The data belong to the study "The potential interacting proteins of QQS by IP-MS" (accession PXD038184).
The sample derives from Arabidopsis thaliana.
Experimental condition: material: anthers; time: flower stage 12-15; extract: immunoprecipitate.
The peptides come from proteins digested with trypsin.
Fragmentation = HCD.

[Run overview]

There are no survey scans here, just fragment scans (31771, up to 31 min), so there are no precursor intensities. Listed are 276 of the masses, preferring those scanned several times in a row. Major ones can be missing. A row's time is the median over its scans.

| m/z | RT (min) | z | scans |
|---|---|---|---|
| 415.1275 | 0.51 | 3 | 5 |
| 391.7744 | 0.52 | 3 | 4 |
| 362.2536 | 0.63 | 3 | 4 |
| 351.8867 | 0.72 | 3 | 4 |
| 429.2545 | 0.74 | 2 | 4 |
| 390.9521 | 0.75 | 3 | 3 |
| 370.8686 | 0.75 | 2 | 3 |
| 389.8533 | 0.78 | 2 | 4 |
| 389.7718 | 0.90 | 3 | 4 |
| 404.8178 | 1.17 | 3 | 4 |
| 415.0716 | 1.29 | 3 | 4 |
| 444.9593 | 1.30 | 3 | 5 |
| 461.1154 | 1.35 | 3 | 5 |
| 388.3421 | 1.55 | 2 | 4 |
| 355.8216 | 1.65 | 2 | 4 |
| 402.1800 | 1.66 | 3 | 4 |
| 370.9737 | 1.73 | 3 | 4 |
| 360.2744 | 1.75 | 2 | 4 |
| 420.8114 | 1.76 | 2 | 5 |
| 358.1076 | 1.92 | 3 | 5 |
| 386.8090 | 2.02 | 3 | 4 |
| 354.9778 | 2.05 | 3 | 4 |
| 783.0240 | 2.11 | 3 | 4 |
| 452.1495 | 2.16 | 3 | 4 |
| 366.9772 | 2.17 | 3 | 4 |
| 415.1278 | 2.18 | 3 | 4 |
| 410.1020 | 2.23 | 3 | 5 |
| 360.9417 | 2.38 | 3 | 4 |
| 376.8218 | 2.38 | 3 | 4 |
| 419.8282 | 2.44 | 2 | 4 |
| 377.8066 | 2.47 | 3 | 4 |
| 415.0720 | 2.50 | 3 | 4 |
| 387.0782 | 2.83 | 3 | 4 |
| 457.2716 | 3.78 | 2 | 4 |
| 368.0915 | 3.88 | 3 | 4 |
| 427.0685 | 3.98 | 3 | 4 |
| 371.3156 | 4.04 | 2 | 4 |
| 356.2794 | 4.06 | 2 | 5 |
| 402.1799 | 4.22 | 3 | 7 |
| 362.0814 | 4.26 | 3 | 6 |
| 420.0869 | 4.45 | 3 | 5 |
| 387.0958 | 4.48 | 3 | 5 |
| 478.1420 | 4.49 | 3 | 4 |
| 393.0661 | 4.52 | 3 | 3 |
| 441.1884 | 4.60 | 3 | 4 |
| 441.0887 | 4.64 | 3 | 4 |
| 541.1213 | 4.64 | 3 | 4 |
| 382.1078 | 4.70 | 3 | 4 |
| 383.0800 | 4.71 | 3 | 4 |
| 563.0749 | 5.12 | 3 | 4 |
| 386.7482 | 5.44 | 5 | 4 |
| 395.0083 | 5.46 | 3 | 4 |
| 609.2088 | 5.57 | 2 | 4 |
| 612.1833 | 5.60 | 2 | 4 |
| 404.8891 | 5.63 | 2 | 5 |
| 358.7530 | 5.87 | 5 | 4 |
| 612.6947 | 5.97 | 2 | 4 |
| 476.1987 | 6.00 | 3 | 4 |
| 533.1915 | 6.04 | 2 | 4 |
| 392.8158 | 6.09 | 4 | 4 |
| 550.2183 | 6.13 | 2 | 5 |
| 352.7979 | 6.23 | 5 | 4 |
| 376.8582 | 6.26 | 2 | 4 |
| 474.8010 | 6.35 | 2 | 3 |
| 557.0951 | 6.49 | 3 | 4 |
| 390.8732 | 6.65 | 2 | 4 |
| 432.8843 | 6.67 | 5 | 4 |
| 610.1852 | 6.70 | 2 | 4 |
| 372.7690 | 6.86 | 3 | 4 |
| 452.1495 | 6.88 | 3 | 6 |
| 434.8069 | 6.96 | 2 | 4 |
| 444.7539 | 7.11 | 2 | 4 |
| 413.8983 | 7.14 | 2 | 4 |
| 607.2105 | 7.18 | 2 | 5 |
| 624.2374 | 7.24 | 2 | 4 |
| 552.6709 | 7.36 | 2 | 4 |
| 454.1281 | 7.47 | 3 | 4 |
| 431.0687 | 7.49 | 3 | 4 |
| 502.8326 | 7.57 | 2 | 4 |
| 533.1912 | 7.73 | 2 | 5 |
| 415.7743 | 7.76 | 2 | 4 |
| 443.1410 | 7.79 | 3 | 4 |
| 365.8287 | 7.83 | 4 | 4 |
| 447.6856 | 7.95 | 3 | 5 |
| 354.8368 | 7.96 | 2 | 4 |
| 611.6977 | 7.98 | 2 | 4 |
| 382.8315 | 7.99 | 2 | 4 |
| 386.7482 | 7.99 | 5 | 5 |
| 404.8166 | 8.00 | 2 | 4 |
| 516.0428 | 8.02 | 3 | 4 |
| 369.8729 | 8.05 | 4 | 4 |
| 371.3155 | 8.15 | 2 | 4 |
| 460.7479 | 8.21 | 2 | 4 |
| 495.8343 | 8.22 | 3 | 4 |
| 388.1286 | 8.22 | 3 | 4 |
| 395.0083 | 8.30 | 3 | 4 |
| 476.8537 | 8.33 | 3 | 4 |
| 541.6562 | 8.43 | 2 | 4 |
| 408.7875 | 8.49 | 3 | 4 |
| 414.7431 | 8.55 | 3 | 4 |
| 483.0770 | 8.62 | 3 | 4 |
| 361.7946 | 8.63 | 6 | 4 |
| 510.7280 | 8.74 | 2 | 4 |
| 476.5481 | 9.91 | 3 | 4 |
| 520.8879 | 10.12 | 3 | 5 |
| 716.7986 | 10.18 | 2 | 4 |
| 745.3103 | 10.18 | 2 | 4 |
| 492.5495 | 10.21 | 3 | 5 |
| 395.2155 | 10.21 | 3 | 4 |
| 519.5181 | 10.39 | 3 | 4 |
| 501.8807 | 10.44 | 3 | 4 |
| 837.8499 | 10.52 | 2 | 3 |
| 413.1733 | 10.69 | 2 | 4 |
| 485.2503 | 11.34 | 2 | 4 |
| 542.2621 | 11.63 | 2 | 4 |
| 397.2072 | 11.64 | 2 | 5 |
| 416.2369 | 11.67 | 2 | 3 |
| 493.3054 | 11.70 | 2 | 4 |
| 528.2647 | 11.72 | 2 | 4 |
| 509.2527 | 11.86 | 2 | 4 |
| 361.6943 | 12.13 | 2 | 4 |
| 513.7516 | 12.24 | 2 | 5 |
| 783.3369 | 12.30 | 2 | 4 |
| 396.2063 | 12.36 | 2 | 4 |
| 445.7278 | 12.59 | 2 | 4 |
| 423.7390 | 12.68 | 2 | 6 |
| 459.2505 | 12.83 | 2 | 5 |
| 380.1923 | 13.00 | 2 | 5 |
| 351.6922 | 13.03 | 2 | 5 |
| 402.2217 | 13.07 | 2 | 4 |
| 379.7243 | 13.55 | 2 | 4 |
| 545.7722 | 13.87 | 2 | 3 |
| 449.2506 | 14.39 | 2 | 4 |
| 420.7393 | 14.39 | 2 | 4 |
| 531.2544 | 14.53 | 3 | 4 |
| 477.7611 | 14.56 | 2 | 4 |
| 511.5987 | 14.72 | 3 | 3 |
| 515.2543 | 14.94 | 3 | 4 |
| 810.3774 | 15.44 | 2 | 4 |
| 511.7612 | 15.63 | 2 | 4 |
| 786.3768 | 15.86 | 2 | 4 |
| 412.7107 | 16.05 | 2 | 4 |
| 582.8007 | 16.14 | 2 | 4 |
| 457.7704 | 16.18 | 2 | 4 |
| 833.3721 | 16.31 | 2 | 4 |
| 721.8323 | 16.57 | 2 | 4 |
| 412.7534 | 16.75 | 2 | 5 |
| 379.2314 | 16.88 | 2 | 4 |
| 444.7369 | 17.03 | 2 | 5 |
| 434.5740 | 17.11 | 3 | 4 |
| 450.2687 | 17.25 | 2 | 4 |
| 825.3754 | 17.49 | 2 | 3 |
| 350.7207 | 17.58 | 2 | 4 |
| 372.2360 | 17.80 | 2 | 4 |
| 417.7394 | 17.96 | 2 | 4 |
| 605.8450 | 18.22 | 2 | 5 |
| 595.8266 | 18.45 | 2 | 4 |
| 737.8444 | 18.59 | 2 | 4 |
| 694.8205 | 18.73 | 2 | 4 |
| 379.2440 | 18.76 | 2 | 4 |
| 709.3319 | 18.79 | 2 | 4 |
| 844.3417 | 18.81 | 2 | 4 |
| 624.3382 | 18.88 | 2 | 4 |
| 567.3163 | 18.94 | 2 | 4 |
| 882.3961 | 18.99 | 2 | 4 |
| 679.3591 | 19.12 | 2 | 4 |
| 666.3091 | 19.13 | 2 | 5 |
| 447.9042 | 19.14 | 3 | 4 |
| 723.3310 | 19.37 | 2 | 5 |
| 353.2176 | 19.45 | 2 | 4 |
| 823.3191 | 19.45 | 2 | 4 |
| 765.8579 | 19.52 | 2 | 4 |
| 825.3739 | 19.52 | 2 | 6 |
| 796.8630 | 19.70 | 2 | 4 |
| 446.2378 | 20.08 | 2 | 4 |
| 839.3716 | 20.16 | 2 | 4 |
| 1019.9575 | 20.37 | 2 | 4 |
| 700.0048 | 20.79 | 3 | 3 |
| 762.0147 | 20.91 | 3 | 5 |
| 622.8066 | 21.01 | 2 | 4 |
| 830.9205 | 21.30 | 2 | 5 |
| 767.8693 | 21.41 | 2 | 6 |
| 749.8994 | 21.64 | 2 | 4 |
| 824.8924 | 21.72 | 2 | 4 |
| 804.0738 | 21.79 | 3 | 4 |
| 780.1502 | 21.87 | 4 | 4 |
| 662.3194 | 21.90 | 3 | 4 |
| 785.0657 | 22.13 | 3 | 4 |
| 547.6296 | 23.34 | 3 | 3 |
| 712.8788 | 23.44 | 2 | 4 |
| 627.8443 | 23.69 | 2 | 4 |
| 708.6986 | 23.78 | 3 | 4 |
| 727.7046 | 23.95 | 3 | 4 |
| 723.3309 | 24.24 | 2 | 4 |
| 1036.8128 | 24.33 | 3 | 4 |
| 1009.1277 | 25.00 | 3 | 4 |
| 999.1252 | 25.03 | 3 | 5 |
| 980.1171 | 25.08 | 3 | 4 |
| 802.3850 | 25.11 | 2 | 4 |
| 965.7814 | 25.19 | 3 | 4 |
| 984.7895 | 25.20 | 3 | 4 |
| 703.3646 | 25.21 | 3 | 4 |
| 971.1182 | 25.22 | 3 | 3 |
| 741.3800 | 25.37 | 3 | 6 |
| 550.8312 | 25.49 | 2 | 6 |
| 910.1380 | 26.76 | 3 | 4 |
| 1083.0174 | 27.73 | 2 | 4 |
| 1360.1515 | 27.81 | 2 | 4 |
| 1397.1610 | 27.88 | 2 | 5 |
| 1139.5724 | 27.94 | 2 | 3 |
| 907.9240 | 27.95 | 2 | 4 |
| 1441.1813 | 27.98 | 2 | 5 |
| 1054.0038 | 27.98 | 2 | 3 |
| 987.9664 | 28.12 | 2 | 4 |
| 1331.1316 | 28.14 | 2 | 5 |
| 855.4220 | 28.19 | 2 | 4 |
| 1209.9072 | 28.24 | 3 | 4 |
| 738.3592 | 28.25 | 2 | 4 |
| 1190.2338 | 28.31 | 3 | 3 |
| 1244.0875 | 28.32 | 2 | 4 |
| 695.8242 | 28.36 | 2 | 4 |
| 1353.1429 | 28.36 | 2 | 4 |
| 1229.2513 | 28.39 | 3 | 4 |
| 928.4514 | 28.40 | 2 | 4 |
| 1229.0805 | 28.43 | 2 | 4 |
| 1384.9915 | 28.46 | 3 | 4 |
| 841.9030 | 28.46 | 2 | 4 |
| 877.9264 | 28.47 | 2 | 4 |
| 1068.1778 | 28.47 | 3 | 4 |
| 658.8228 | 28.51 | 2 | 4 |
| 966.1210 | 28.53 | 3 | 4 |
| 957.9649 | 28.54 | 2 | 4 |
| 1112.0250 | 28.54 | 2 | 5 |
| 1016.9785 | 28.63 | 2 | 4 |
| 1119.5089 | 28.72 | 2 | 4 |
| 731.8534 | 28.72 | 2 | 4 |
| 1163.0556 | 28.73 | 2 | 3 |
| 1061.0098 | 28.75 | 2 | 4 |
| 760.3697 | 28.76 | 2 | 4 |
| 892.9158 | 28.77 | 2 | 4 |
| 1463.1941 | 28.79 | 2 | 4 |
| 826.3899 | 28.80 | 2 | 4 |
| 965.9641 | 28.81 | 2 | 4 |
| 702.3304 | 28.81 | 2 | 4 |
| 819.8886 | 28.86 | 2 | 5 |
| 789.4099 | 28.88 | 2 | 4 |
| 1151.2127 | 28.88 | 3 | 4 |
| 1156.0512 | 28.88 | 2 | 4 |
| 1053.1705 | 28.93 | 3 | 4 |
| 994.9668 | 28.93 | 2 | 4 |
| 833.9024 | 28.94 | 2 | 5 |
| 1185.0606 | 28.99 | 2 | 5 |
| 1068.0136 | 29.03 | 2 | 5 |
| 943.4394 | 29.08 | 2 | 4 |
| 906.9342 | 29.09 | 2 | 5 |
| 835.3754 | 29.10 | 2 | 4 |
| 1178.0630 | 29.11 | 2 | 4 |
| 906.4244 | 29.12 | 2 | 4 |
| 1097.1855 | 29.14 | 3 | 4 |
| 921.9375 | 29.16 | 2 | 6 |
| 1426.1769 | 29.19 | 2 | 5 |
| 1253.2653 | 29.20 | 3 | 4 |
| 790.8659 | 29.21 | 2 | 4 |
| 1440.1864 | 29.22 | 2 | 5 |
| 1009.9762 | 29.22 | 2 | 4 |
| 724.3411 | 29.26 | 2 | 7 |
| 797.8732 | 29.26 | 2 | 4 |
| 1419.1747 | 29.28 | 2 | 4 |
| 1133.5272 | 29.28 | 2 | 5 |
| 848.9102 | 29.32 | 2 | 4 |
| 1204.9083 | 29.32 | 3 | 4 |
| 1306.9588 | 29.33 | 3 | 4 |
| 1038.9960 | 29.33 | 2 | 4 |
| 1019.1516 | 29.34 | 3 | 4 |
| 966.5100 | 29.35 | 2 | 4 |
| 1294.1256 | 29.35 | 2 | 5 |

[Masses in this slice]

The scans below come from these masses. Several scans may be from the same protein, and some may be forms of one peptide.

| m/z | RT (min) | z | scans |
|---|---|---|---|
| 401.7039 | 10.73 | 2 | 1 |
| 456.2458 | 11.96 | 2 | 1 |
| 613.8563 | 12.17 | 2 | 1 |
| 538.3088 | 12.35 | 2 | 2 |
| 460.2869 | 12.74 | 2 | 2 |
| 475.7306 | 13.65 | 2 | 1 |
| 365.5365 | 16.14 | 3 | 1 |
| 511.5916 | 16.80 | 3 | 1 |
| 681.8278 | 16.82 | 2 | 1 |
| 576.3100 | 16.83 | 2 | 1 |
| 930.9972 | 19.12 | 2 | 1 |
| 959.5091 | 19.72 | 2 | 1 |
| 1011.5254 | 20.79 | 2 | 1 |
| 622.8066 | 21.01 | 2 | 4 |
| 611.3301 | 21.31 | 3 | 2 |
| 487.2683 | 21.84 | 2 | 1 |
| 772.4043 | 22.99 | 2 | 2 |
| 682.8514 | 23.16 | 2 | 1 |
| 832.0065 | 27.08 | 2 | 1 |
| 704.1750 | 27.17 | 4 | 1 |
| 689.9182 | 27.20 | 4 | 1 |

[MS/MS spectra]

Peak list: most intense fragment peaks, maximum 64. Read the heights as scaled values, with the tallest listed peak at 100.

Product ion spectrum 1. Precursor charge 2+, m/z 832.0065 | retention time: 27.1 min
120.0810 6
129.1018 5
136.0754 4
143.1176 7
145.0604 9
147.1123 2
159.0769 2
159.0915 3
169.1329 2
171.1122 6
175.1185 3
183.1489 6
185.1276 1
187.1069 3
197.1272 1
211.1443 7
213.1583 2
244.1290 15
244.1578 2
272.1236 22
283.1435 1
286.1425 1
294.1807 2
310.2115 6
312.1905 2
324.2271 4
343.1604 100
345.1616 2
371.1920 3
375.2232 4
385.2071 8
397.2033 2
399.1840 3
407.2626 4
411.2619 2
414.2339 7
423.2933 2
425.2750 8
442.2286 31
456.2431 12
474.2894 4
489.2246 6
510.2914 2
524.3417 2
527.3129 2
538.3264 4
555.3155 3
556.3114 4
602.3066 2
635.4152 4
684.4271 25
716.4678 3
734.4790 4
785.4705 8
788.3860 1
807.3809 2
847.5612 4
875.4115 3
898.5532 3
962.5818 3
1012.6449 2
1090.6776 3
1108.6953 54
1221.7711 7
Top candidate: AVD[+57.0215]VIPLLTPIVLDK (tentative, 40%); or [+57.0215]-AVDVIPLLTPIVLDK (speculative, 35%); or another sequence or form (speculative, 25%)
Too few site-determining ions to place the modification firmly.
Fragment ions (first sequence): b3+ = 343.1604, y10+ = 1108.6953, b4+ = 442.2286, y6+ = 684.4271, int(VD[+57.0215]) = 272.1236, y2-H2O+ = 244.1290, int(PLLT) = 425.2750, y7+ = 785.4705, int(D[+57.0215]VI) = 385.2071, int(IP) = 211.1443, a4+ = 414.2339, a2+ = 143.1176, y11+ = 1221.7711, int(VIP) = 310.2115, b2+ = 171.1122, int(IP-CO) = 183.1489, y1-H2O+ = 129.1018, int(IPL) = 324.2271, y4+ = 474.2894, int(PLLTPI) = 635.4152, y3+ = 375.2232, y8+ = 898.5532, int(VD[+57.0215]V) = 371.1920, y10-H2O+ = 1090.6776, b5+ = 555.3155, int(VIPL) = 423.2933, y1+ = 147.1123, int(LTP) = 312.1905, int(LTP-H2O) = 294.1807, int(VI) = 213.1583, int(TPIV) = 411.2619

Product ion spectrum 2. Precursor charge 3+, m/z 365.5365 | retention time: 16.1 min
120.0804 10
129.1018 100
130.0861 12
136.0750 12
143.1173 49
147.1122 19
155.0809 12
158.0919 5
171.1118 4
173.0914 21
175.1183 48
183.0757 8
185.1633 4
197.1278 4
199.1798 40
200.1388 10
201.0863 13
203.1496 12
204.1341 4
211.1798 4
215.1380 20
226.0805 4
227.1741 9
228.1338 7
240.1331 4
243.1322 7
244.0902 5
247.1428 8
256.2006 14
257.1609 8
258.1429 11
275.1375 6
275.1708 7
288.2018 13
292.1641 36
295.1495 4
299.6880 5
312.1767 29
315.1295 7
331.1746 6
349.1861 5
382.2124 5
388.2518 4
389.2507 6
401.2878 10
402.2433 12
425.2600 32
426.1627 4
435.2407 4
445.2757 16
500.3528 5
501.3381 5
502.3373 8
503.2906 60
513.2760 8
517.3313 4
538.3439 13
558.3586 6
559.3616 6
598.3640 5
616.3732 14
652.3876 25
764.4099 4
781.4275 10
Top candidate: IEAENLLHR (firm, 99%)
Fragment ions: y1+ = 175.1183, y3+ = 425.2600, y2+ = 312.1767, y5+ = 652.3876, a2+ = 215.1380, y4+ = 538.3439, y6+ = 781.4275, b2+ = 243.1322, int(AEN) = 315.1295, y1-NH3+ = 158.0919, y6-H2O++ = 382.2124, y2-NH3+ = 295.1495

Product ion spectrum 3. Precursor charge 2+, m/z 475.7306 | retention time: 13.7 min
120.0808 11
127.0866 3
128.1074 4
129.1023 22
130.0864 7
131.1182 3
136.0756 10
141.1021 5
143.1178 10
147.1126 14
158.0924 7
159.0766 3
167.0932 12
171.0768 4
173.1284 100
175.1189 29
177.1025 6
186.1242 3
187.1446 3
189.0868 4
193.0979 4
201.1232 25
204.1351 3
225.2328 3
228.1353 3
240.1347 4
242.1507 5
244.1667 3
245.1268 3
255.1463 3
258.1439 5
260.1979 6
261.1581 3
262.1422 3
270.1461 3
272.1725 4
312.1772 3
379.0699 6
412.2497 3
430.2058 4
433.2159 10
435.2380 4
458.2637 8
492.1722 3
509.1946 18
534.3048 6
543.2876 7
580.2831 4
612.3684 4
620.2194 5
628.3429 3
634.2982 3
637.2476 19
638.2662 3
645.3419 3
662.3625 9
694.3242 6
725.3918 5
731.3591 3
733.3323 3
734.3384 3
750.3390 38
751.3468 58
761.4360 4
Top candidate: SILQC[+71.0371]C[+57.0215]R (good, 90%)
Fragment ions: a2+ = 173.1284, y5+ = 750.3390, y1+ = 175.1189, b2+ = 201.1232, y4+ = 637.2476, y3+ = 509.1946, y1-NH3+ = 158.0924, int(LQ) = 242.1507, y3-NH3+ = 492.1722

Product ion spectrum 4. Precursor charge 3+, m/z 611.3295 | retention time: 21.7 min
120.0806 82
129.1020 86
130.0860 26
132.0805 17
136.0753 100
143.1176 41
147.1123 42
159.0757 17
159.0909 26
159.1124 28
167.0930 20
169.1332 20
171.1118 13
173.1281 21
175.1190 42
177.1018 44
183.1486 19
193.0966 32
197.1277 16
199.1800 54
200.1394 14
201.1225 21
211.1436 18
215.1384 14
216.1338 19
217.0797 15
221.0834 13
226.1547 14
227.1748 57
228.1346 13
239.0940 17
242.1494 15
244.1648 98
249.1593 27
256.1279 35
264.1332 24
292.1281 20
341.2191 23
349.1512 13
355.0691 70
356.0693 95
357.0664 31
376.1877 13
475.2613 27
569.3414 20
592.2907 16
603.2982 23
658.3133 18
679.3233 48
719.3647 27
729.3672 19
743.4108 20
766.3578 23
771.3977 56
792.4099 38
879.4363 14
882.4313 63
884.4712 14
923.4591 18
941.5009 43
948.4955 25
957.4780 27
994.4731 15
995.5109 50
Top candidate: LREDGSLIGVLSTEQSK (firm, 99%)
Fragment ions: y1-H2O+ = 129.1020, b7+ = 771.3977, y6+ = 679.3233, b9+ = 941.5009, y1+ = 147.1123, y7+ = 792.4099, y1-NH3+ = 130.0860, y9+ = 948.4955, y2-H2O+ = 216.1338, b6+ = 658.3133, y5+ = 592.2907

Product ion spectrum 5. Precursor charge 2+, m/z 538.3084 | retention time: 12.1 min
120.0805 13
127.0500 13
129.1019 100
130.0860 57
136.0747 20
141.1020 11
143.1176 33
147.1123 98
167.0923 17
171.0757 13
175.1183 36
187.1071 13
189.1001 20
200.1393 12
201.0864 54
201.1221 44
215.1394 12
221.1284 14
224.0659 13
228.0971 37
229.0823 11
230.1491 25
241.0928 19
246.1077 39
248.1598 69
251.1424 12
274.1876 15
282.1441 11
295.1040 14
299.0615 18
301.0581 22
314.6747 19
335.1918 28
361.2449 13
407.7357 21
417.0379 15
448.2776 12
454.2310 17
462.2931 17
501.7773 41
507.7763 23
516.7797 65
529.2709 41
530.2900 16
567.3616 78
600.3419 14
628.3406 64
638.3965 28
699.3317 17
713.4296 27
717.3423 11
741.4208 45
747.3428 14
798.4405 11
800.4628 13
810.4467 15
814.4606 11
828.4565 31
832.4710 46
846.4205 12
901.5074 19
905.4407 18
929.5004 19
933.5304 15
Top candidate: RSD[+57.0215]IVISTK (tentative, 55%); or [+57.0215]-RSDIVISTK (speculative, 20%); or another sequence or form (speculative, 25%)
Too few site-determining ions to place the modification firmly.
Fragment ions (first sequence): y1-H2O+ = 129.1019, y1+ = 147.1123, y2+ = 248.1598, b5+ = 628.3406, y1-NH3+ = 130.0860, y7+ = 832.4710, b6+ = 741.4208, b4+ = 529.2709, b7+ = 828.4565, y3+ = 335.1918, a6+ = 713.4296, y2-H2O+ = 230.1491, y7-H2O++ = 407.7357, b8+ = 929.5004, b5++ = 314.6747, a8+ = 901.5074, b7-H2O+ = 810.4467, a5+ = 600.3419, a7+ = 800.4628, y4+ = 448.2776, y7-H2O+ = 814.4606

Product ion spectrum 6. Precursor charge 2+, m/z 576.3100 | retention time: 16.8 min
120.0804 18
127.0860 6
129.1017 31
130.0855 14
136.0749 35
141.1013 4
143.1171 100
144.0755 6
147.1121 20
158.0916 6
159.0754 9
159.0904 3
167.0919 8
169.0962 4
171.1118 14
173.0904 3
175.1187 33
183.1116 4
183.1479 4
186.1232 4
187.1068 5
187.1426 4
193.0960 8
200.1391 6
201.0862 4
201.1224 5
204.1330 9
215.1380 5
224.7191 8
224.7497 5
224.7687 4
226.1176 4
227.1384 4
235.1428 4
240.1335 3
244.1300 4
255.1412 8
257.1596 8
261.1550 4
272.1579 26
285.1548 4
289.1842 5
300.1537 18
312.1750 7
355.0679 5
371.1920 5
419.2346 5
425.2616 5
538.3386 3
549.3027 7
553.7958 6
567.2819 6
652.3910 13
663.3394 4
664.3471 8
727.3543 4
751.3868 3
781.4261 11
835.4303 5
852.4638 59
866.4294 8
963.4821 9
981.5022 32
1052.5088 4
Against scan 2, this peptide measures about 57.02 Da heavier. Shared peaks include that scan's y1+, y2+, y3+, y4+, y5+ and y6+. Shifted by that mass: scan 2's b2+ to 300.1537.
Top candidate: [+57.0215]-IEAENLLHR (good, 85%); or another sequence or form (speculative, 15%)
Fragment ions: a1+ = 143.1171, y7+ = 852.4638, y1+ = 175.1187, y8+ = 981.5022, a2+ = 272.1579, b2+ = 300.1537, b1+ = 171.1118, y5+ = 652.3910, y6+ = 781.4261, y8-H2O+ = 963.4821, y2+ = 312.1750, y1-NH3+ = 158.0916, y3+ = 425.2616, y7-NH3+ = 835.4303, b3+ = 371.1920, b6+ = 727.3543, int(EA) = 201.0862, int(EA-CO) = 173.0904, y4+ = 538.3386

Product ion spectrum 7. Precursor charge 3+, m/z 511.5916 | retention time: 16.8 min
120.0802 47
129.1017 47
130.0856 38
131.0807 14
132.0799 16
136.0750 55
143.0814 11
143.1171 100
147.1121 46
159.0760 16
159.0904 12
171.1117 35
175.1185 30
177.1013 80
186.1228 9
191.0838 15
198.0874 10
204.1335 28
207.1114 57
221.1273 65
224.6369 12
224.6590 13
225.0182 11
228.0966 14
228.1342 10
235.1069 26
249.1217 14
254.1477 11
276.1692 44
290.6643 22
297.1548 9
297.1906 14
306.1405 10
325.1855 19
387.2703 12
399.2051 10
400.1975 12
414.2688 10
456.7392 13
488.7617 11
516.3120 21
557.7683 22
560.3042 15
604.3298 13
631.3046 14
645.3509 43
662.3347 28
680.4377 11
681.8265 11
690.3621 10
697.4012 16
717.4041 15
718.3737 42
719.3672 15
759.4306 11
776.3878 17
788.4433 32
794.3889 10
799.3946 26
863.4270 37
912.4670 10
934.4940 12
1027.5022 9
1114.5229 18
Top candidate: AVTFSDLHTEEGVK (firm, 98%)
Fragment ions: a2+ = 143.1171, y1-H2O+ = 129.1017, immonium F = 120.0802, y1+ = 147.1121, y1-NH3+ = 130.0856, b2+ = 171.1117, y6+ = 662.3347, y7+ = 799.3946, y10++ = 557.7683, y10+ = 1114.5229, y11++ = 631.3046, y8++ = 456.7392, y7++ = 400.1975, y12++ = 681.8265, b3-H2O+ = 254.1477, y8+ = 912.4670, y9+ = 1027.5022

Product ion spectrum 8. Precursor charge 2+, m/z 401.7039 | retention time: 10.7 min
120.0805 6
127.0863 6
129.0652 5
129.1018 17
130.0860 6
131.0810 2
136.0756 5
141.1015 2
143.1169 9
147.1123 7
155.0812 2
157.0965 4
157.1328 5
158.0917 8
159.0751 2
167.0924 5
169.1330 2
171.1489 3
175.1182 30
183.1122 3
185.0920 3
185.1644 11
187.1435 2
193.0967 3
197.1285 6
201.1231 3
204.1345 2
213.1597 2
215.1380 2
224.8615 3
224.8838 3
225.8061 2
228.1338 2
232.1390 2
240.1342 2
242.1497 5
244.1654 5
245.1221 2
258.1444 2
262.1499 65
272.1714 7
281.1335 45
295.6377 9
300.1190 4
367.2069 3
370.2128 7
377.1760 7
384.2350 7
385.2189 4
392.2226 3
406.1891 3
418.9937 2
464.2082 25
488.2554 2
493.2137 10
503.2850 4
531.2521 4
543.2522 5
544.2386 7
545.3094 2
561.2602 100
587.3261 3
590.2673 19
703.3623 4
Top candidate: GAIPSDSR (good, 90%)
Fragment ions: y5+ = 561.2602, y2+ = 262.1499, y5++ = 281.1335, y1+ = 175.1182, y4+ = 464.2082, y1-NH3+ = 158.0917, y3+ = 377.1760, y5-NH3+ = 544.2386, b2+ = 129.0652, b3+ = 242.1497, y5-H2O+ = 543.2522, int(PS-CO) = 157.0965, int(PSD) = 300.1190, int(PS) = 185.0920, y2-NH3+ = 245.1221

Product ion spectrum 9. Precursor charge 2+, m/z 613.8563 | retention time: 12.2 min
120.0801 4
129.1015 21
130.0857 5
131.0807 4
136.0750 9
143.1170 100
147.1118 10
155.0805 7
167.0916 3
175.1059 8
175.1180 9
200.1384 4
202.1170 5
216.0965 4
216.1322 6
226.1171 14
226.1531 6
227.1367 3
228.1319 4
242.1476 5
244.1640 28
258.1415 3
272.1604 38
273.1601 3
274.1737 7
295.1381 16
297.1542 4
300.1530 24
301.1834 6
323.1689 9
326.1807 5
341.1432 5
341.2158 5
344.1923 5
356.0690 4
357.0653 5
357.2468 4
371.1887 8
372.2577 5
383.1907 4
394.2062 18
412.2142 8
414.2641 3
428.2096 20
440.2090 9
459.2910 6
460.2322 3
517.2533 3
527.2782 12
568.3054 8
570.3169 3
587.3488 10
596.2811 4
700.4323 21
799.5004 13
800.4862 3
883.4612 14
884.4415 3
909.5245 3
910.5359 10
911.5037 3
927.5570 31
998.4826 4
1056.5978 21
Top candidate: [+57.0215]-IEQVIQSKPK (good, 85%); or another sequence or form (speculative, 15%)
Fragment ions: a1+ = 143.1170, a2+ = 272.1604, y8+ = 927.5570, y2+ = 244.1640, b2+ = 300.1530, y1-H2O+ = 129.1015, y9+ = 1056.5978, y6+ = 700.4323, b3+ = 428.2096, y7+ = 799.5004, b4+ = 527.2782, y1+ = 147.1118, y5+ = 587.3488, y8-NH3+ = 910.5359, y2-H2O+ = 226.1531, int(SK) = 216.1322, y4+ = 459.2910, int(QSK) = 344.1923, int(QVI) = 341.2158, y3+ = 372.2577, int(IQ) = 242.1476, y1-NH3+ = 130.0857, int(QSK-H2O) = 326.1807, int(QV) = 228.1319, int(QV-CO) = 200.1384, int(QS) = 216.0965, y2-NH3+ = 227.1367, y5-NH3+ = 570.3169

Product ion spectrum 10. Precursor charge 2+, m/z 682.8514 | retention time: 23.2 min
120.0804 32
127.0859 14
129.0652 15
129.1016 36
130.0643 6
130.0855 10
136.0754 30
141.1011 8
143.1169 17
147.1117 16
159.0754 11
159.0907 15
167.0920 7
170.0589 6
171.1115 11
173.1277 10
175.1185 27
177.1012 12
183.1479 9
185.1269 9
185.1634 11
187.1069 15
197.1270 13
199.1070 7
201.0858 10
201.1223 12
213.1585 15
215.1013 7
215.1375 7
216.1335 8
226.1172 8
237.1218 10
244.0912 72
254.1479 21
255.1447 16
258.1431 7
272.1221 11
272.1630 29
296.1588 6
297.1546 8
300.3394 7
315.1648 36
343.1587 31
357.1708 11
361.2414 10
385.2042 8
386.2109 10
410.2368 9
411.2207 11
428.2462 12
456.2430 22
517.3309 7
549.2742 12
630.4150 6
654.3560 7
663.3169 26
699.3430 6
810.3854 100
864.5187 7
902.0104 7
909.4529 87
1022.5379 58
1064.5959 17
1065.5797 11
Top candidate: AGDVLVFNYNPR (firm, 99%)
Fragment ions: y6+ = 810.3854, y7+ = 909.4529, b3+ = 244.0912, y8+ = 1022.5379, a4+ = 315.1648, immonium F = 120.0804, b4+ = 343.1587, immonium Y = 136.0754, y1+ = 175.1185, y5+ = 663.3169, b5+ = 456.2430, y2-NH3+ = 255.1447, b2+ = 129.0652, int(VL) = 213.1585, int(DV-CO) = 187.1069, a5+ = 428.2462, y4+ = 549.2742, int(VL-CO) = 185.1634, int(GDV) = 272.1221, y3+ = 386.2109, int(GDVL) = 385.2042, int(DV) = 215.1013

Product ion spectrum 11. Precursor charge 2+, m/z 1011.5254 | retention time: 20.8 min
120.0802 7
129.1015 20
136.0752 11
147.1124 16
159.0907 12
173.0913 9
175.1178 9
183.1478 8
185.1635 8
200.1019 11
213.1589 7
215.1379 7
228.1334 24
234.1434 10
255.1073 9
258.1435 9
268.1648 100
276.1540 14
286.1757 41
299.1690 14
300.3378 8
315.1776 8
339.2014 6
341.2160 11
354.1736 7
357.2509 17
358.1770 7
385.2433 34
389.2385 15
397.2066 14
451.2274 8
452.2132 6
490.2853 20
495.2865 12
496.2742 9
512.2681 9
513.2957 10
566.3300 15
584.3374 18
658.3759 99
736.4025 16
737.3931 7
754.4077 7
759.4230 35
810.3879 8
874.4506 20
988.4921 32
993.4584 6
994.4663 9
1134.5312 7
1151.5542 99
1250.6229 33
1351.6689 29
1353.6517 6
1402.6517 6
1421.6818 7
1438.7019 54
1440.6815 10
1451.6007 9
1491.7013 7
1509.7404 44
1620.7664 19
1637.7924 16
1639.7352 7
Top candidate: ATIVQASTVYNDTPATLEK (firm, 99%)
Fragment ions: b3-H2O+ = 268.1648, y6+ = 658.3759, y10+ = 1151.5542, y13+ = 1438.7019, y14+ = 1509.7404, b3+ = 286.1757, y7+ = 759.4230, b4+ = 385.2433, y11+ = 1250.6229, y9+ = 988.4921, y12+ = 1351.6689, int(VQ) = 228.1334, y8+ = 874.4506, y1-H2O+ = 129.1015, y4+ = 490.2853, y15-NH3+ = 1620.7664, b6+ = 584.3374, a4+ = 357.2509, y1+ = 147.1124, y15+ = 1637.7924, y3+ = 389.2385, b6-H2O+ = 566.3300, int(VQA) = 299.1690, y2+ = 276.1540, b5-H2O+ = 495.2865, int(QA) = 200.1019, immonium Y = 136.0752, int(IVQ) = 341.2160, y2-H2O+ = 258.1435, b5-NH3+ = 496.2742, int(PATLE) = 512.2681, b2+ = 173.0913, int(IV-CO) = 185.1635, y10-NH3+ = 1134.5312, int(TI) = 215.1379, b8-H2O+ = 754.4077, int(IV) = 213.1589, y13-NH3+ = 1421.6818

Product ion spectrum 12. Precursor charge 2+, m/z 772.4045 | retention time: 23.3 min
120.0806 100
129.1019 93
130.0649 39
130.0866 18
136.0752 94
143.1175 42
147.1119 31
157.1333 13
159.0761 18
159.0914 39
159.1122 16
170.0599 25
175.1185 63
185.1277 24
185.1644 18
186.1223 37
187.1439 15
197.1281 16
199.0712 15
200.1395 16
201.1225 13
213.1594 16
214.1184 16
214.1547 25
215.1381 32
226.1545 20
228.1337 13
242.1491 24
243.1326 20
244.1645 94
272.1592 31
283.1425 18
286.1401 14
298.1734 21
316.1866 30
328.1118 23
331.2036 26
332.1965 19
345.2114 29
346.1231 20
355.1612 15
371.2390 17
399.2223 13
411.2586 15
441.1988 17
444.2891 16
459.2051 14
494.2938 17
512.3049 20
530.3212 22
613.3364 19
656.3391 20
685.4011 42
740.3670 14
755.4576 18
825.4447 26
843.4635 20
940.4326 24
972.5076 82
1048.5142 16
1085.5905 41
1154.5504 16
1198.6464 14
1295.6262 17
Top candidate: ESELIEE[+57.0215]NVLGVR (fair, 70%); or another sequence or form (speculative, 30%)
Fragment ions: y8+ = 972.5076, y1+ = 175.1185, y9+ = 1085.5905, y7-H2O+ = 825.4447, y3+ = 331.2036, b3-H2O+ = 328.1118, y7+ = 843.4635, b3+ = 346.1231, b4-H2O+ = 441.1988, y4+ = 444.2891, b2-H2O+ = 199.0712, b4+ = 459.2051

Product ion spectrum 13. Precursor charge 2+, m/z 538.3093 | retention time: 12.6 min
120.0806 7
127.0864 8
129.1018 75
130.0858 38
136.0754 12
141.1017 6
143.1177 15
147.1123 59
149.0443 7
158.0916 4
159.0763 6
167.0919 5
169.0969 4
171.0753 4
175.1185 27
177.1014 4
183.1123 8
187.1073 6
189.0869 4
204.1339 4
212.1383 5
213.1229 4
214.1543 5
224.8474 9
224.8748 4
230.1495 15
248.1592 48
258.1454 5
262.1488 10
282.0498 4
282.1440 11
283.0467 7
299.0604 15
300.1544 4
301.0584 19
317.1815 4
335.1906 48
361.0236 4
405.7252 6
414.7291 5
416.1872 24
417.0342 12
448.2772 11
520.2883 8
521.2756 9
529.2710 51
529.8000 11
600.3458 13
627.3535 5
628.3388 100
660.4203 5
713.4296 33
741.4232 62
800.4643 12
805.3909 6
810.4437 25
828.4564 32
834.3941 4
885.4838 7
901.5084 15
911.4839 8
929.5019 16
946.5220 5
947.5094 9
Top candidate: RSD[+57.0215]IVISTK (tentative, 40%); or [+57.0215]-RSDIVISTK (speculative, 30%); or another sequence or form (speculative, 30%)
Too few site-determining ions to place the modification firmly.
Fragment ions (first sequence): b5+ = 628.3388, y1-H2O+ = 129.1018, b6+ = 741.4232, y1+ = 147.1123, b4+ = 529.2710, y2+ = 248.1592, y3+ = 335.1906, y1-NH3+ = 130.0858, a6+ = 713.4296, b7+ = 828.4564, b7-H2O+ = 810.4437, b3+ = 416.1872, b8+ = 929.5019, a8+ = 901.5084, y2-H2O+ = 230.1495, a5+ = 600.3458, a7+ = 800.4643, y4+ = 448.2772, b8-H2O+ = 911.4839, b7-H2O++ = 405.7252, b7++ = 414.7291, y6+ = 660.4203, y3-H2O+ = 317.1815, int(ST) = 189.0869, int(ST-H2O) = 171.0753

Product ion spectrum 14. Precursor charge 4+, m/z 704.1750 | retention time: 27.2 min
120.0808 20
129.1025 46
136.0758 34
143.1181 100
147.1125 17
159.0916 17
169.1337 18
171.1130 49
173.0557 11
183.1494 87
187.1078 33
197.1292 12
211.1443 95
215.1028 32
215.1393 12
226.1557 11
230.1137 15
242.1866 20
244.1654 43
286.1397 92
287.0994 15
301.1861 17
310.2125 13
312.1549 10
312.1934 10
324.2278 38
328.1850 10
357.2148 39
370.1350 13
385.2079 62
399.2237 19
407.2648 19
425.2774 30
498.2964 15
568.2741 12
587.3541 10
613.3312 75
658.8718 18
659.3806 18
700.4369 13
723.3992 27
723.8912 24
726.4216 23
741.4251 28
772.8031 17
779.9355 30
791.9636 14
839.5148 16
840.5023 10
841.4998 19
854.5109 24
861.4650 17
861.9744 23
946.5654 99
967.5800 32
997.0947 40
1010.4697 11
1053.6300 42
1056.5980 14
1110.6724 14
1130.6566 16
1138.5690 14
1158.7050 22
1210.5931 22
Against scan 9, the neutral mass is about 1586.97 Da heavier. Recurring here: that scan's y1+, y2+, y5+, y6+ and y9+.
Top candidate: AVDVIPLLTPIVLD[+57.0215]KIEQVIQSKPK (tentative, 55%); or AVDVIPLLTPIVLDKIE[+57.0215]QVIQSKPK (speculative, 10%); or AVDVIPLLTPIVLDK[+57.0215]IEQVIQSKPK (speculative, 5%); or another sequence or form (speculative, 30%)
Too few site-determining ions to place the modification firmly.
Fragment ions (first sequence): a2+ = 143.1181, y16++ = 946.5654, b3+ = 286.1397, b4+ = 385.2079, b2+ = 171.1130, y1-H2O+ = 129.1025, y2+ = 244.1654, y18++ = 1053.6300, y17++ = 997.0947, a4+ = 357.2148, int(IPL) = 324.2278, int(PLLT) = 425.2774, y12-H2O++ = 726.4216, y20++ = 1158.7050, y14++ = 841.4998, y20+++ = 772.8031, y1+ = 147.1125, b5+ = 498.2964, y9+ = 1056.5980, y13++ = 791.9636, y6+ = 700.4369, int(VIP) = 310.2125, y2-H2O+ = 226.1557, int(DVI) = 328.1850, y5+ = 587.3541, int(LTP) = 312.1934

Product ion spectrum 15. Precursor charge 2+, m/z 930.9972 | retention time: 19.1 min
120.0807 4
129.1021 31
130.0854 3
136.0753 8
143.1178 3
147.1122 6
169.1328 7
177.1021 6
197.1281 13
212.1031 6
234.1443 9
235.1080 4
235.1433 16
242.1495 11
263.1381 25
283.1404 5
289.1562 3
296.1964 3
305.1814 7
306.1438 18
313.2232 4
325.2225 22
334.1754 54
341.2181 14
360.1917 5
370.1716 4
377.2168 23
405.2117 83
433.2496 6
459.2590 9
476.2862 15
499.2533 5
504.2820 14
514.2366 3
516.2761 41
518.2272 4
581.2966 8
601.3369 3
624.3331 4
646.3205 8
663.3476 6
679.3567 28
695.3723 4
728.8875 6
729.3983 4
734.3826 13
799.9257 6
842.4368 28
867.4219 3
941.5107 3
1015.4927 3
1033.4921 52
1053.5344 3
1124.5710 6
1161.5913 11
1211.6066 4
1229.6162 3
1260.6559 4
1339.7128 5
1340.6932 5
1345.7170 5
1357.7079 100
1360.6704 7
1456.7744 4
Top candidate: VYAAVPVKPSDAFPNASK (firm, 99%)
Fragment ions: y13+ = 1357.7079, b4+ = 405.2117, b3+ = 334.1754, y10+ = 1033.4921, y5+ = 516.2761, y1-H2O+ = 129.1021, y13++ = 679.3567, b2+ = 263.1381, a4+ = 377.2168, int(PVK) = 325.2225, int(YAA) = 306.1438, a2+ = 235.1433, a5+ = 476.2862, b5+ = 504.2820, y7+ = 734.3826, int(VP) = 197.1281, int(AAV) = 242.1495, y11+ = 1161.5913, y2+ = 234.1443, immonium Y = 136.0753, y6-NH3+ = 646.3205, y11++ = 581.2966, int(VP-CO) = 169.1328, y3+ = 305.1814, y14++ = 728.8875, y1+ = 147.1122, y16++ = 799.9257, int(PN) = 212.1031, y6+ = 663.3476, y5-NH3+ = 499.2533, int(PNA) = 283.1404, b13+ = 1345.7170, y13-NH3+ = 1340.6932, int(PNAS) = 370.1716, y14+ = 1456.7744, int(PVKPSD) = 624.3331, y12+ = 1260.6559, immonium F = 120.0807, int(YA) = 235.1080, int(PSDAF) = 518.2272, b6+ = 601.3369, y1-NH3+ = 130.0854, int(VPV) = 296.1964

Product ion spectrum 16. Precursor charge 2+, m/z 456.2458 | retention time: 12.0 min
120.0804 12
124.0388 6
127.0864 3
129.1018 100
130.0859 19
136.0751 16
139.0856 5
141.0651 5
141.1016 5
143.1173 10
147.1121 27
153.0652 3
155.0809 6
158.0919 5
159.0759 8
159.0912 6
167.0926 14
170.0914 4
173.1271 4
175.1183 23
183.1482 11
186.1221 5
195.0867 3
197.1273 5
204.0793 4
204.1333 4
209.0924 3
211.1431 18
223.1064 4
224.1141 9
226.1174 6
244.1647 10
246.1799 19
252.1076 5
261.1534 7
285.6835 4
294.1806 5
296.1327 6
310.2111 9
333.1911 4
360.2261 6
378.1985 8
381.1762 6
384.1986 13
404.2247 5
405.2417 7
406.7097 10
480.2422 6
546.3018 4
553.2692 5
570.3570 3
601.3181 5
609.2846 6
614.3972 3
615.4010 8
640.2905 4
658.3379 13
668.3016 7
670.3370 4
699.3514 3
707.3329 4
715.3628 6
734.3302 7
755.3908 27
Top candidate: [+57.0215]-VPGPEVEK (fair, 70%); or another sequence or form (speculative, 30%)
Fragment ions: a1+ = 129.1018, y1+ = 147.1121, y7+ = 755.3908, y1-NH3+ = 130.0859, y6+ = 658.3379, y7++ = 378.1985, int(PGPEV) = 480.2422, int(PGPE) = 381.1762, int(PGPEVE) = 609.2846, y5+ = 601.3181

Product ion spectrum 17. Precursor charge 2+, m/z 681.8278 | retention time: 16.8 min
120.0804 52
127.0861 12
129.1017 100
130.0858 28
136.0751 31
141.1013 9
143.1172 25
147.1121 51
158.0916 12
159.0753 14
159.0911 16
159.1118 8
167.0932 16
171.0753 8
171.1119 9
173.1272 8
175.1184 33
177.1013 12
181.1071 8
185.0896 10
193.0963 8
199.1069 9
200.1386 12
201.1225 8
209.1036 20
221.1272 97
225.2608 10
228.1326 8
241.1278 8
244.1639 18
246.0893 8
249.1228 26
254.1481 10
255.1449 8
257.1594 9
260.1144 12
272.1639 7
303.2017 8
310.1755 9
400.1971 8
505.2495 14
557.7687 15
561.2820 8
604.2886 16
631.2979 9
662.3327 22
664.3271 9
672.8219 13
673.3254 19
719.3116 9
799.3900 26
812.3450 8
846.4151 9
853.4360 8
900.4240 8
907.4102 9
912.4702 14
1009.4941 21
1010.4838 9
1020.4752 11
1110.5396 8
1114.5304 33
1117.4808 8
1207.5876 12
Against scan 7, the neutral mass is about 170.11 Da lighter. Recurring here: scan 7's y1+, y6+, y7+, y7++, y8+, y10+, y10++ and y11++.
Top candidate: TFSDLHTEEGVK (firm, 99%)
Fragment ions: y1-H2O+ = 129.1017, a2+ = 221.1272, immonium F = 120.0804, y1+ = 147.1121, y10+ = 1114.5304, y1-NH3+ = 130.0858, b2+ = 249.1228, y7+ = 799.3900, y6+ = 662.3327, y9-H2O+ = 1009.4941, prec-NH3++ = 673.3254, y10++ = 557.7687, y8+ = 912.4702, y9-H2O++ = 505.2495, prec-H2O++ = 672.8219, y9-NH3+ = 1010.4838, y11++ = 631.2979, y3+ = 303.2017, y7++ = 400.1971, y5+ = 561.2820, b10+ = 1117.4808

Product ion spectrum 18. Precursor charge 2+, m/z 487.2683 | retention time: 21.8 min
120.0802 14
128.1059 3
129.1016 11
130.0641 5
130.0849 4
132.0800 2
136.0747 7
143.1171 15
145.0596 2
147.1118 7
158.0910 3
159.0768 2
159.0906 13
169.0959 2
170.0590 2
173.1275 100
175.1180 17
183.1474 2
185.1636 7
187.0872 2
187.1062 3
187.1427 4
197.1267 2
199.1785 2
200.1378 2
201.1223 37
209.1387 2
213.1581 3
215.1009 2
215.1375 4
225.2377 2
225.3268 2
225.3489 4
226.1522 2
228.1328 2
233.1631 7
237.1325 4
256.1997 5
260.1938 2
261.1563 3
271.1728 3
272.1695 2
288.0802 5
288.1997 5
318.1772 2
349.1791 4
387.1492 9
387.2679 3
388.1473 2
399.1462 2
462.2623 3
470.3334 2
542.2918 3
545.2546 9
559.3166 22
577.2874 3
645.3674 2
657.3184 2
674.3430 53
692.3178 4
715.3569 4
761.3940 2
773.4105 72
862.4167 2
Top candidate: SLVDD[+57.0215]VLR (fair, 75%); or another sequence or form (speculative, 25%)
Fragment ions: a2+ = 173.1275, y6+ = 773.4105, y5+ = 674.3430, b2+ = 201.1223, y4+ = 559.3166, y1+ = 175.1180, int(VDD[+57.0215]) = 387.1492, int(LV-CO) = 185.1636, y2+ = 288.1997, int(DD[+57.0215]) = 288.0802, int(LV) = 213.1581, y2-NH3+ = 271.1728, y3+ = 387.2679, y1-NH3+ = 158.0910, y4-NH3+ = 542.2918, int(VD-CO) = 187.1062, int(VD) = 215.1009, y5-NH3+ = 657.3184

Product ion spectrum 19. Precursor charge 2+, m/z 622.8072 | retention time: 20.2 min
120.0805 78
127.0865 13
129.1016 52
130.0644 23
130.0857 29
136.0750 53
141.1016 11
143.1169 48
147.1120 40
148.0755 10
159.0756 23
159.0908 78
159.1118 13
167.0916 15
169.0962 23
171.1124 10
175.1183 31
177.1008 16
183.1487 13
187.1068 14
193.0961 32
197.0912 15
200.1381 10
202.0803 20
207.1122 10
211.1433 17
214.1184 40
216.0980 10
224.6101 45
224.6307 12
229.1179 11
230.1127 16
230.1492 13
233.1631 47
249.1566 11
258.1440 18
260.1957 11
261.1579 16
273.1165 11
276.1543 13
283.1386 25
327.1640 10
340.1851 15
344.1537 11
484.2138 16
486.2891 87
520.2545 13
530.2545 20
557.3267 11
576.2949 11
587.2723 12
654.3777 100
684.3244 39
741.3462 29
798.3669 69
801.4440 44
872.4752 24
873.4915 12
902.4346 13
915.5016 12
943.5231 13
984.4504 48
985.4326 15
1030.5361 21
Top candidate: IFWGGPGPND[+57.0215]K (fair, 70%); or another sequence or form (speculative, 30%)
Fragment ions: immonium F = 120.0805, immonium W = 159.0908, y8+ = 798.3669, y1-H2O+ = 129.1016, y9+ = 984.4504, a2+ = 233.1631, y1+ = 147.1120, y6+ = 684.3244, y1-NH3+ = 130.0857, y7+ = 741.3462, y4+ = 530.2545, b2+ = 261.1579, y9-NH3++ = 484.2138, y5+ = 587.2723

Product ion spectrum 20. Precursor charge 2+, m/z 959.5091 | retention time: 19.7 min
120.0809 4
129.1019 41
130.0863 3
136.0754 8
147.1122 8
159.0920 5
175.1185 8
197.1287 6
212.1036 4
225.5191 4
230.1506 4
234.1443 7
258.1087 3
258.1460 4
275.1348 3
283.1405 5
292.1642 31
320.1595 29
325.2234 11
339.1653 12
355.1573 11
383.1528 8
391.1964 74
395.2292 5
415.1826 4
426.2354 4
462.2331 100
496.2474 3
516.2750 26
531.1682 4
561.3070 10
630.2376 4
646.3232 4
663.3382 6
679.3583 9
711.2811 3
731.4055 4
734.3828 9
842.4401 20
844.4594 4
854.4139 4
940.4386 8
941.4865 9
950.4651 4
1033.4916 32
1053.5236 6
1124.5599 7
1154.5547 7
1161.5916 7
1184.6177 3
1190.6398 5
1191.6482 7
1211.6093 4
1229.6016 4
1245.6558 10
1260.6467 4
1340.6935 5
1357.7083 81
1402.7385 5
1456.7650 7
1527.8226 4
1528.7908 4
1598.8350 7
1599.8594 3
Relative to scan 15, this peptide measures about 57.02 Da heavier. The peaks in common include scan 15's y6+, y7+, y10+, y11+, y12+, y13+, y13++ and y14+. Moved by the same mass: scan 15's b2+ to 320.1595, b3+ to 391.1964, b4+ to 462.2331, b5+ to 561.3070, b13+ to 1402.7385.
Top candidate: [+57.0215]-VYAAVPVKPSDAFPNASK (fair, 70%); or another sequence or form (speculative, 30%)
Fragment ions: b4+ = 462.2331, y13+ = 1357.7083, b3+ = 391.1964, a1+ = 129.1019, y10+ = 1033.4916, a2+ = 292.1642, b2+ = 320.1595, y5+ = 516.2750, int(PVK) = 325.2234, b5+ = 561.3070, y7+ = 734.3828, y13++ = 679.3583, y1+ = 147.1122, immonium Y = 136.0754, y11+ = 1161.5916, y2+ = 234.1443, y14+ = 1456.7650, y16+ = 1598.8350, y6+ = 663.3382, int(VP) = 197.1287, int(PNA) = 283.1405, y13-NH3+ = 1340.6935, b13+ = 1402.7385, y6-NH3+ = 646.3232, int(PN) = 212.1036, y15+ = 1527.8226, immonium F = 120.0809, y12+ = 1260.6467, b11+ = 1184.6177, y1-NH3+ = 130.0863

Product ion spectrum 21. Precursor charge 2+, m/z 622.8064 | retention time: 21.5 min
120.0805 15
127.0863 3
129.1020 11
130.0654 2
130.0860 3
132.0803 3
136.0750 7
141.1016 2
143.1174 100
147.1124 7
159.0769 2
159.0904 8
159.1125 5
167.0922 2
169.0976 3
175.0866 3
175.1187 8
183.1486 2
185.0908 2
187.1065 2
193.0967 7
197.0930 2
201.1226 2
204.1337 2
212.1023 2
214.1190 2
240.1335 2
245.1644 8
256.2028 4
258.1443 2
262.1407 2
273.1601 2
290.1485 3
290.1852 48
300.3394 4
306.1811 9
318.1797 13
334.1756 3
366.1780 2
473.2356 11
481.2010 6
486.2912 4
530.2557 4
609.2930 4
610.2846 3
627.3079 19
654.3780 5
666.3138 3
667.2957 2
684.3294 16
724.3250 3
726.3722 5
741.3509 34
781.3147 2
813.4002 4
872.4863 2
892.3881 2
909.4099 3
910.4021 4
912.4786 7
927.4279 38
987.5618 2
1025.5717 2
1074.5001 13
Top candidate: [+57.0215]-IFWGGPGPNDK (good, 85%); or another sequence or form (speculative, 15%)
Fragment ions: a1+ = 143.1174, a2+ = 290.1852, y9+ = 927.4279, y8+ = 741.3509, y6+ = 627.3079, y7+ = 684.3294, immonium F = 120.0805, y10+ = 1074.5001, b2+ = 318.1797, y4+ = 473.2356, y1-H2O+ = 129.1020, immonium W = 159.0904, y1+ = 147.1124, int(PGPND) = 481.2010, y5+ = 530.2557, y9-NH3+ = 910.4021, y6-H2O+ = 609.2930, y6-NH3+ = 610.2846, y1-NH3+ = 130.0860, y7-H2O+ = 666.3138, y8-NH3+ = 724.3250, int(PN) = 212.1023, y2+ = 262.1407, int(PGPN) = 366.1780

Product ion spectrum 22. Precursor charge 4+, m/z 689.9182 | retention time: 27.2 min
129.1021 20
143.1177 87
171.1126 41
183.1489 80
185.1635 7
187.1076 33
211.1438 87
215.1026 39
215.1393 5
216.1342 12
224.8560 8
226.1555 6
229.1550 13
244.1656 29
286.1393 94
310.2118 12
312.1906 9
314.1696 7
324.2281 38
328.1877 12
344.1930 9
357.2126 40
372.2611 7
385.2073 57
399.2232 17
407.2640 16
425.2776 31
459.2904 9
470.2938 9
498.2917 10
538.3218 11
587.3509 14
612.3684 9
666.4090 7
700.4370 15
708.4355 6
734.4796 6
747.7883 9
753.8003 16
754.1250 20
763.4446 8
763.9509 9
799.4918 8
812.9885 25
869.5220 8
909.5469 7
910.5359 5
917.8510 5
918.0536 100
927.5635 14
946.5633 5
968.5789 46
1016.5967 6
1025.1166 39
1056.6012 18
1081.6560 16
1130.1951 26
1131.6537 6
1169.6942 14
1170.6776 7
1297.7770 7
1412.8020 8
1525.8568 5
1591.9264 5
Relative to scan 9, the neutral mass is about 1529.95 Da heavier. Recurring here: scan 9's y2+, y3+, y4+, y5+, y6+, y7+, y8+ and y9+.
Top candidate: AVDVIPLLTPIVLDKIEQVIQSKPK (firm, 99%)
Fragment ions: y16++ = 918.0536, b3+ = 286.1393, a2+ = 143.1177, int(IP) = 211.1438, int(IP-CO) = 183.1489, b4+ = 385.2073, y17++ = 968.5789, b2+ = 171.1126, a4+ = 357.2126, int(VD) = 215.1026, y18++ = 1025.1166, int(IPL) = 324.2281, int(VD-CO) = 187.1076, int(PLLT) = 425.2776, y2+ = 244.1656, y20++ = 1130.1951, y14++ = 812.9885, y1-H2O+ = 129.1021, y9+ = 1056.6012, y19++ = 1081.6560, y20+++ = 753.8003, y6+ = 700.4370, y10+ = 1169.6942, y8+ = 927.5635, y5+ = 587.3509, int(VIP) = 310.2118, int(DVI) = 328.1877, int(SK) = 216.1342, int(PIVLD) = 538.3218, b5+ = 498.2917, y13++ isotope = 763.9509, a5+ = 470.2938, int(LTP) = 312.1906, y4+ = 459.2904, int(QSK) = 344.1930, y16+++ = 612.3684, y13++ = 763.4446, y15++ = 869.5220, y12+ = 1412.8020, y7+ = 799.4918, y11+ = 1297.7770, int(VDV) = 314.1696, y3+ = 372.2611, y8-H2O+ = 909.5469, y2-H2O+ = 226.1555, y18-NH3++ = 1016.5967, b7+ = 708.4355, int(LT) = 215.1393, y8-NH3+ = 910.5359

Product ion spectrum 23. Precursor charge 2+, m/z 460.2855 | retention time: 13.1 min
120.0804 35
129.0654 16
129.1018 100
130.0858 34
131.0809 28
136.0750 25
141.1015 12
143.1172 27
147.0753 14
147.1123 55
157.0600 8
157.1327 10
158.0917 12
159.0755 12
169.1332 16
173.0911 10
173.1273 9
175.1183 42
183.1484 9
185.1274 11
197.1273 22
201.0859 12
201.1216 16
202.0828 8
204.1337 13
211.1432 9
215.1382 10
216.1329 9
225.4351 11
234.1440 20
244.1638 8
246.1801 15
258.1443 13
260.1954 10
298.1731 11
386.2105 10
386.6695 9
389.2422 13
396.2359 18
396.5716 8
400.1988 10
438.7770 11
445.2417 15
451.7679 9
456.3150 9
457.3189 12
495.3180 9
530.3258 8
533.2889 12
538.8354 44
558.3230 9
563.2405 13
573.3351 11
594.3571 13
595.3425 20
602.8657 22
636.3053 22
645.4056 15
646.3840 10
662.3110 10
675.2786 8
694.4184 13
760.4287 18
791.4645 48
Top candidate: KPVTFISK (firm, 99%)
Fragment ions: y1-H2O+ = 129.1018, y1+ = 147.1123, y7+ = 791.4645, immonium F = 120.0804, y1-NH3+ = 130.0858, y2+ = 234.1440, y5+ = 595.3425, y7++ = 396.2359, int(PVTF) = 445.2417, b5+ = 573.3351, y5++ = 298.1731, prec-NH3++ = 451.7679, int(PVTFI) = 558.3230, y2-H2O+ = 216.1329

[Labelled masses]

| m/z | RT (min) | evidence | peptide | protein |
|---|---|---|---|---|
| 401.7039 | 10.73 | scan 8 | GAIPSDSR | KAB1 |
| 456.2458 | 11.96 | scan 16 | [+57.0215]-VPGPEVEK (uncertain) | NIT2, if the peptide is right |
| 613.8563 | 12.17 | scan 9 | [+57.0215]-IEQVIQSKPK | KAB1 |
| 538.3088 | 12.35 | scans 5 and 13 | RSD[+57.0215]IVISTK (uncertain) | KAB1, if the peptide is right |
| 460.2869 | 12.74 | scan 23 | KPVTFISK | NIT2 |
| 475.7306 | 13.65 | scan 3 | SILQC[+71.0371]C[+57.0215]R | KAB1 |
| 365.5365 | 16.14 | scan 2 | IEAENLLHR | IPP1 |
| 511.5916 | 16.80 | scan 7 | AVTFSDLHTEEGVK | At5g19510 |
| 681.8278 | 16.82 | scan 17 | TFSDLHTEEGVK | At5g19510 |
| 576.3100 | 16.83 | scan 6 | [+57.0215]-IEAENLLHR | IPP1 |
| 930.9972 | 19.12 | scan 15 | VYAAVPVKPSDAFPNASK | At5g19510 |
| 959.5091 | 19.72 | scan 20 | [+57.0215]-VYAAVPVKPSDAFPNASK (uncertain) | At5g19510, if the peptide is right |
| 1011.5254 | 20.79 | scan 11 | ATIVQASTVYNDTPATLEK | NIT2 |
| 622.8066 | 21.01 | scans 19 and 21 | [+57.0215]-IFWGGPGPNDK | KAB1 |
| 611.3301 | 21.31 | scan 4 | LREDGSLIGVLSTEQSK | CARA |
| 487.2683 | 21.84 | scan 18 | SLVDD[+57.0215]VLR (uncertain) | KAB1, if the peptide is right |
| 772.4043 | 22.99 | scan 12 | ESELIEE[+57.0215]NVLGVR (uncertain) | IPP1, if the peptide is right |
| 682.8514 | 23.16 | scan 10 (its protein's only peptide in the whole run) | AGDVLVFNYNPR | ARPN (rests on one peptide) |
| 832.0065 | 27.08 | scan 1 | AVD[+57.0215]VIPLLTPIVLDK (only a guess) | KAB1, if the peptide is right |
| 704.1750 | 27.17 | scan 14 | AVDVIPLLTPIVLD[+57.0215]KIEQVIQSKPK (uncertain) | KAB1, if the peptide is right |
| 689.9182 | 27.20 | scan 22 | AVDVIPLLTPIVLDKIEQVIQSKPK | KAB1 |

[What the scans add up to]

- Scans 3, 8, 9, 21 and 22: 5 peptides of Probable voltage-gated potassium channel subunit beta (KAB1, O23016). These scans cover residues 35-41, 83-93, 222-229 and 298-322 of its 328 residues. Scans 1, 5, 13, 14, 18 and 19 may belong here too.
- Scans 7, 15 and 17: 3 peptides of Elongation factor 1-beta 2 (At5g19510, Q9SCX3). These scans cover residues 2-15 and 39-56 of its 224 residues. Scan 20 may belong here too.
- Scans 11 and 23: 2 peptides of Nitrilase 2 (NIT2, P32962). These scans cover residues 20-38 and 322-329 of its 339 residues. Scan 16 may belong here too.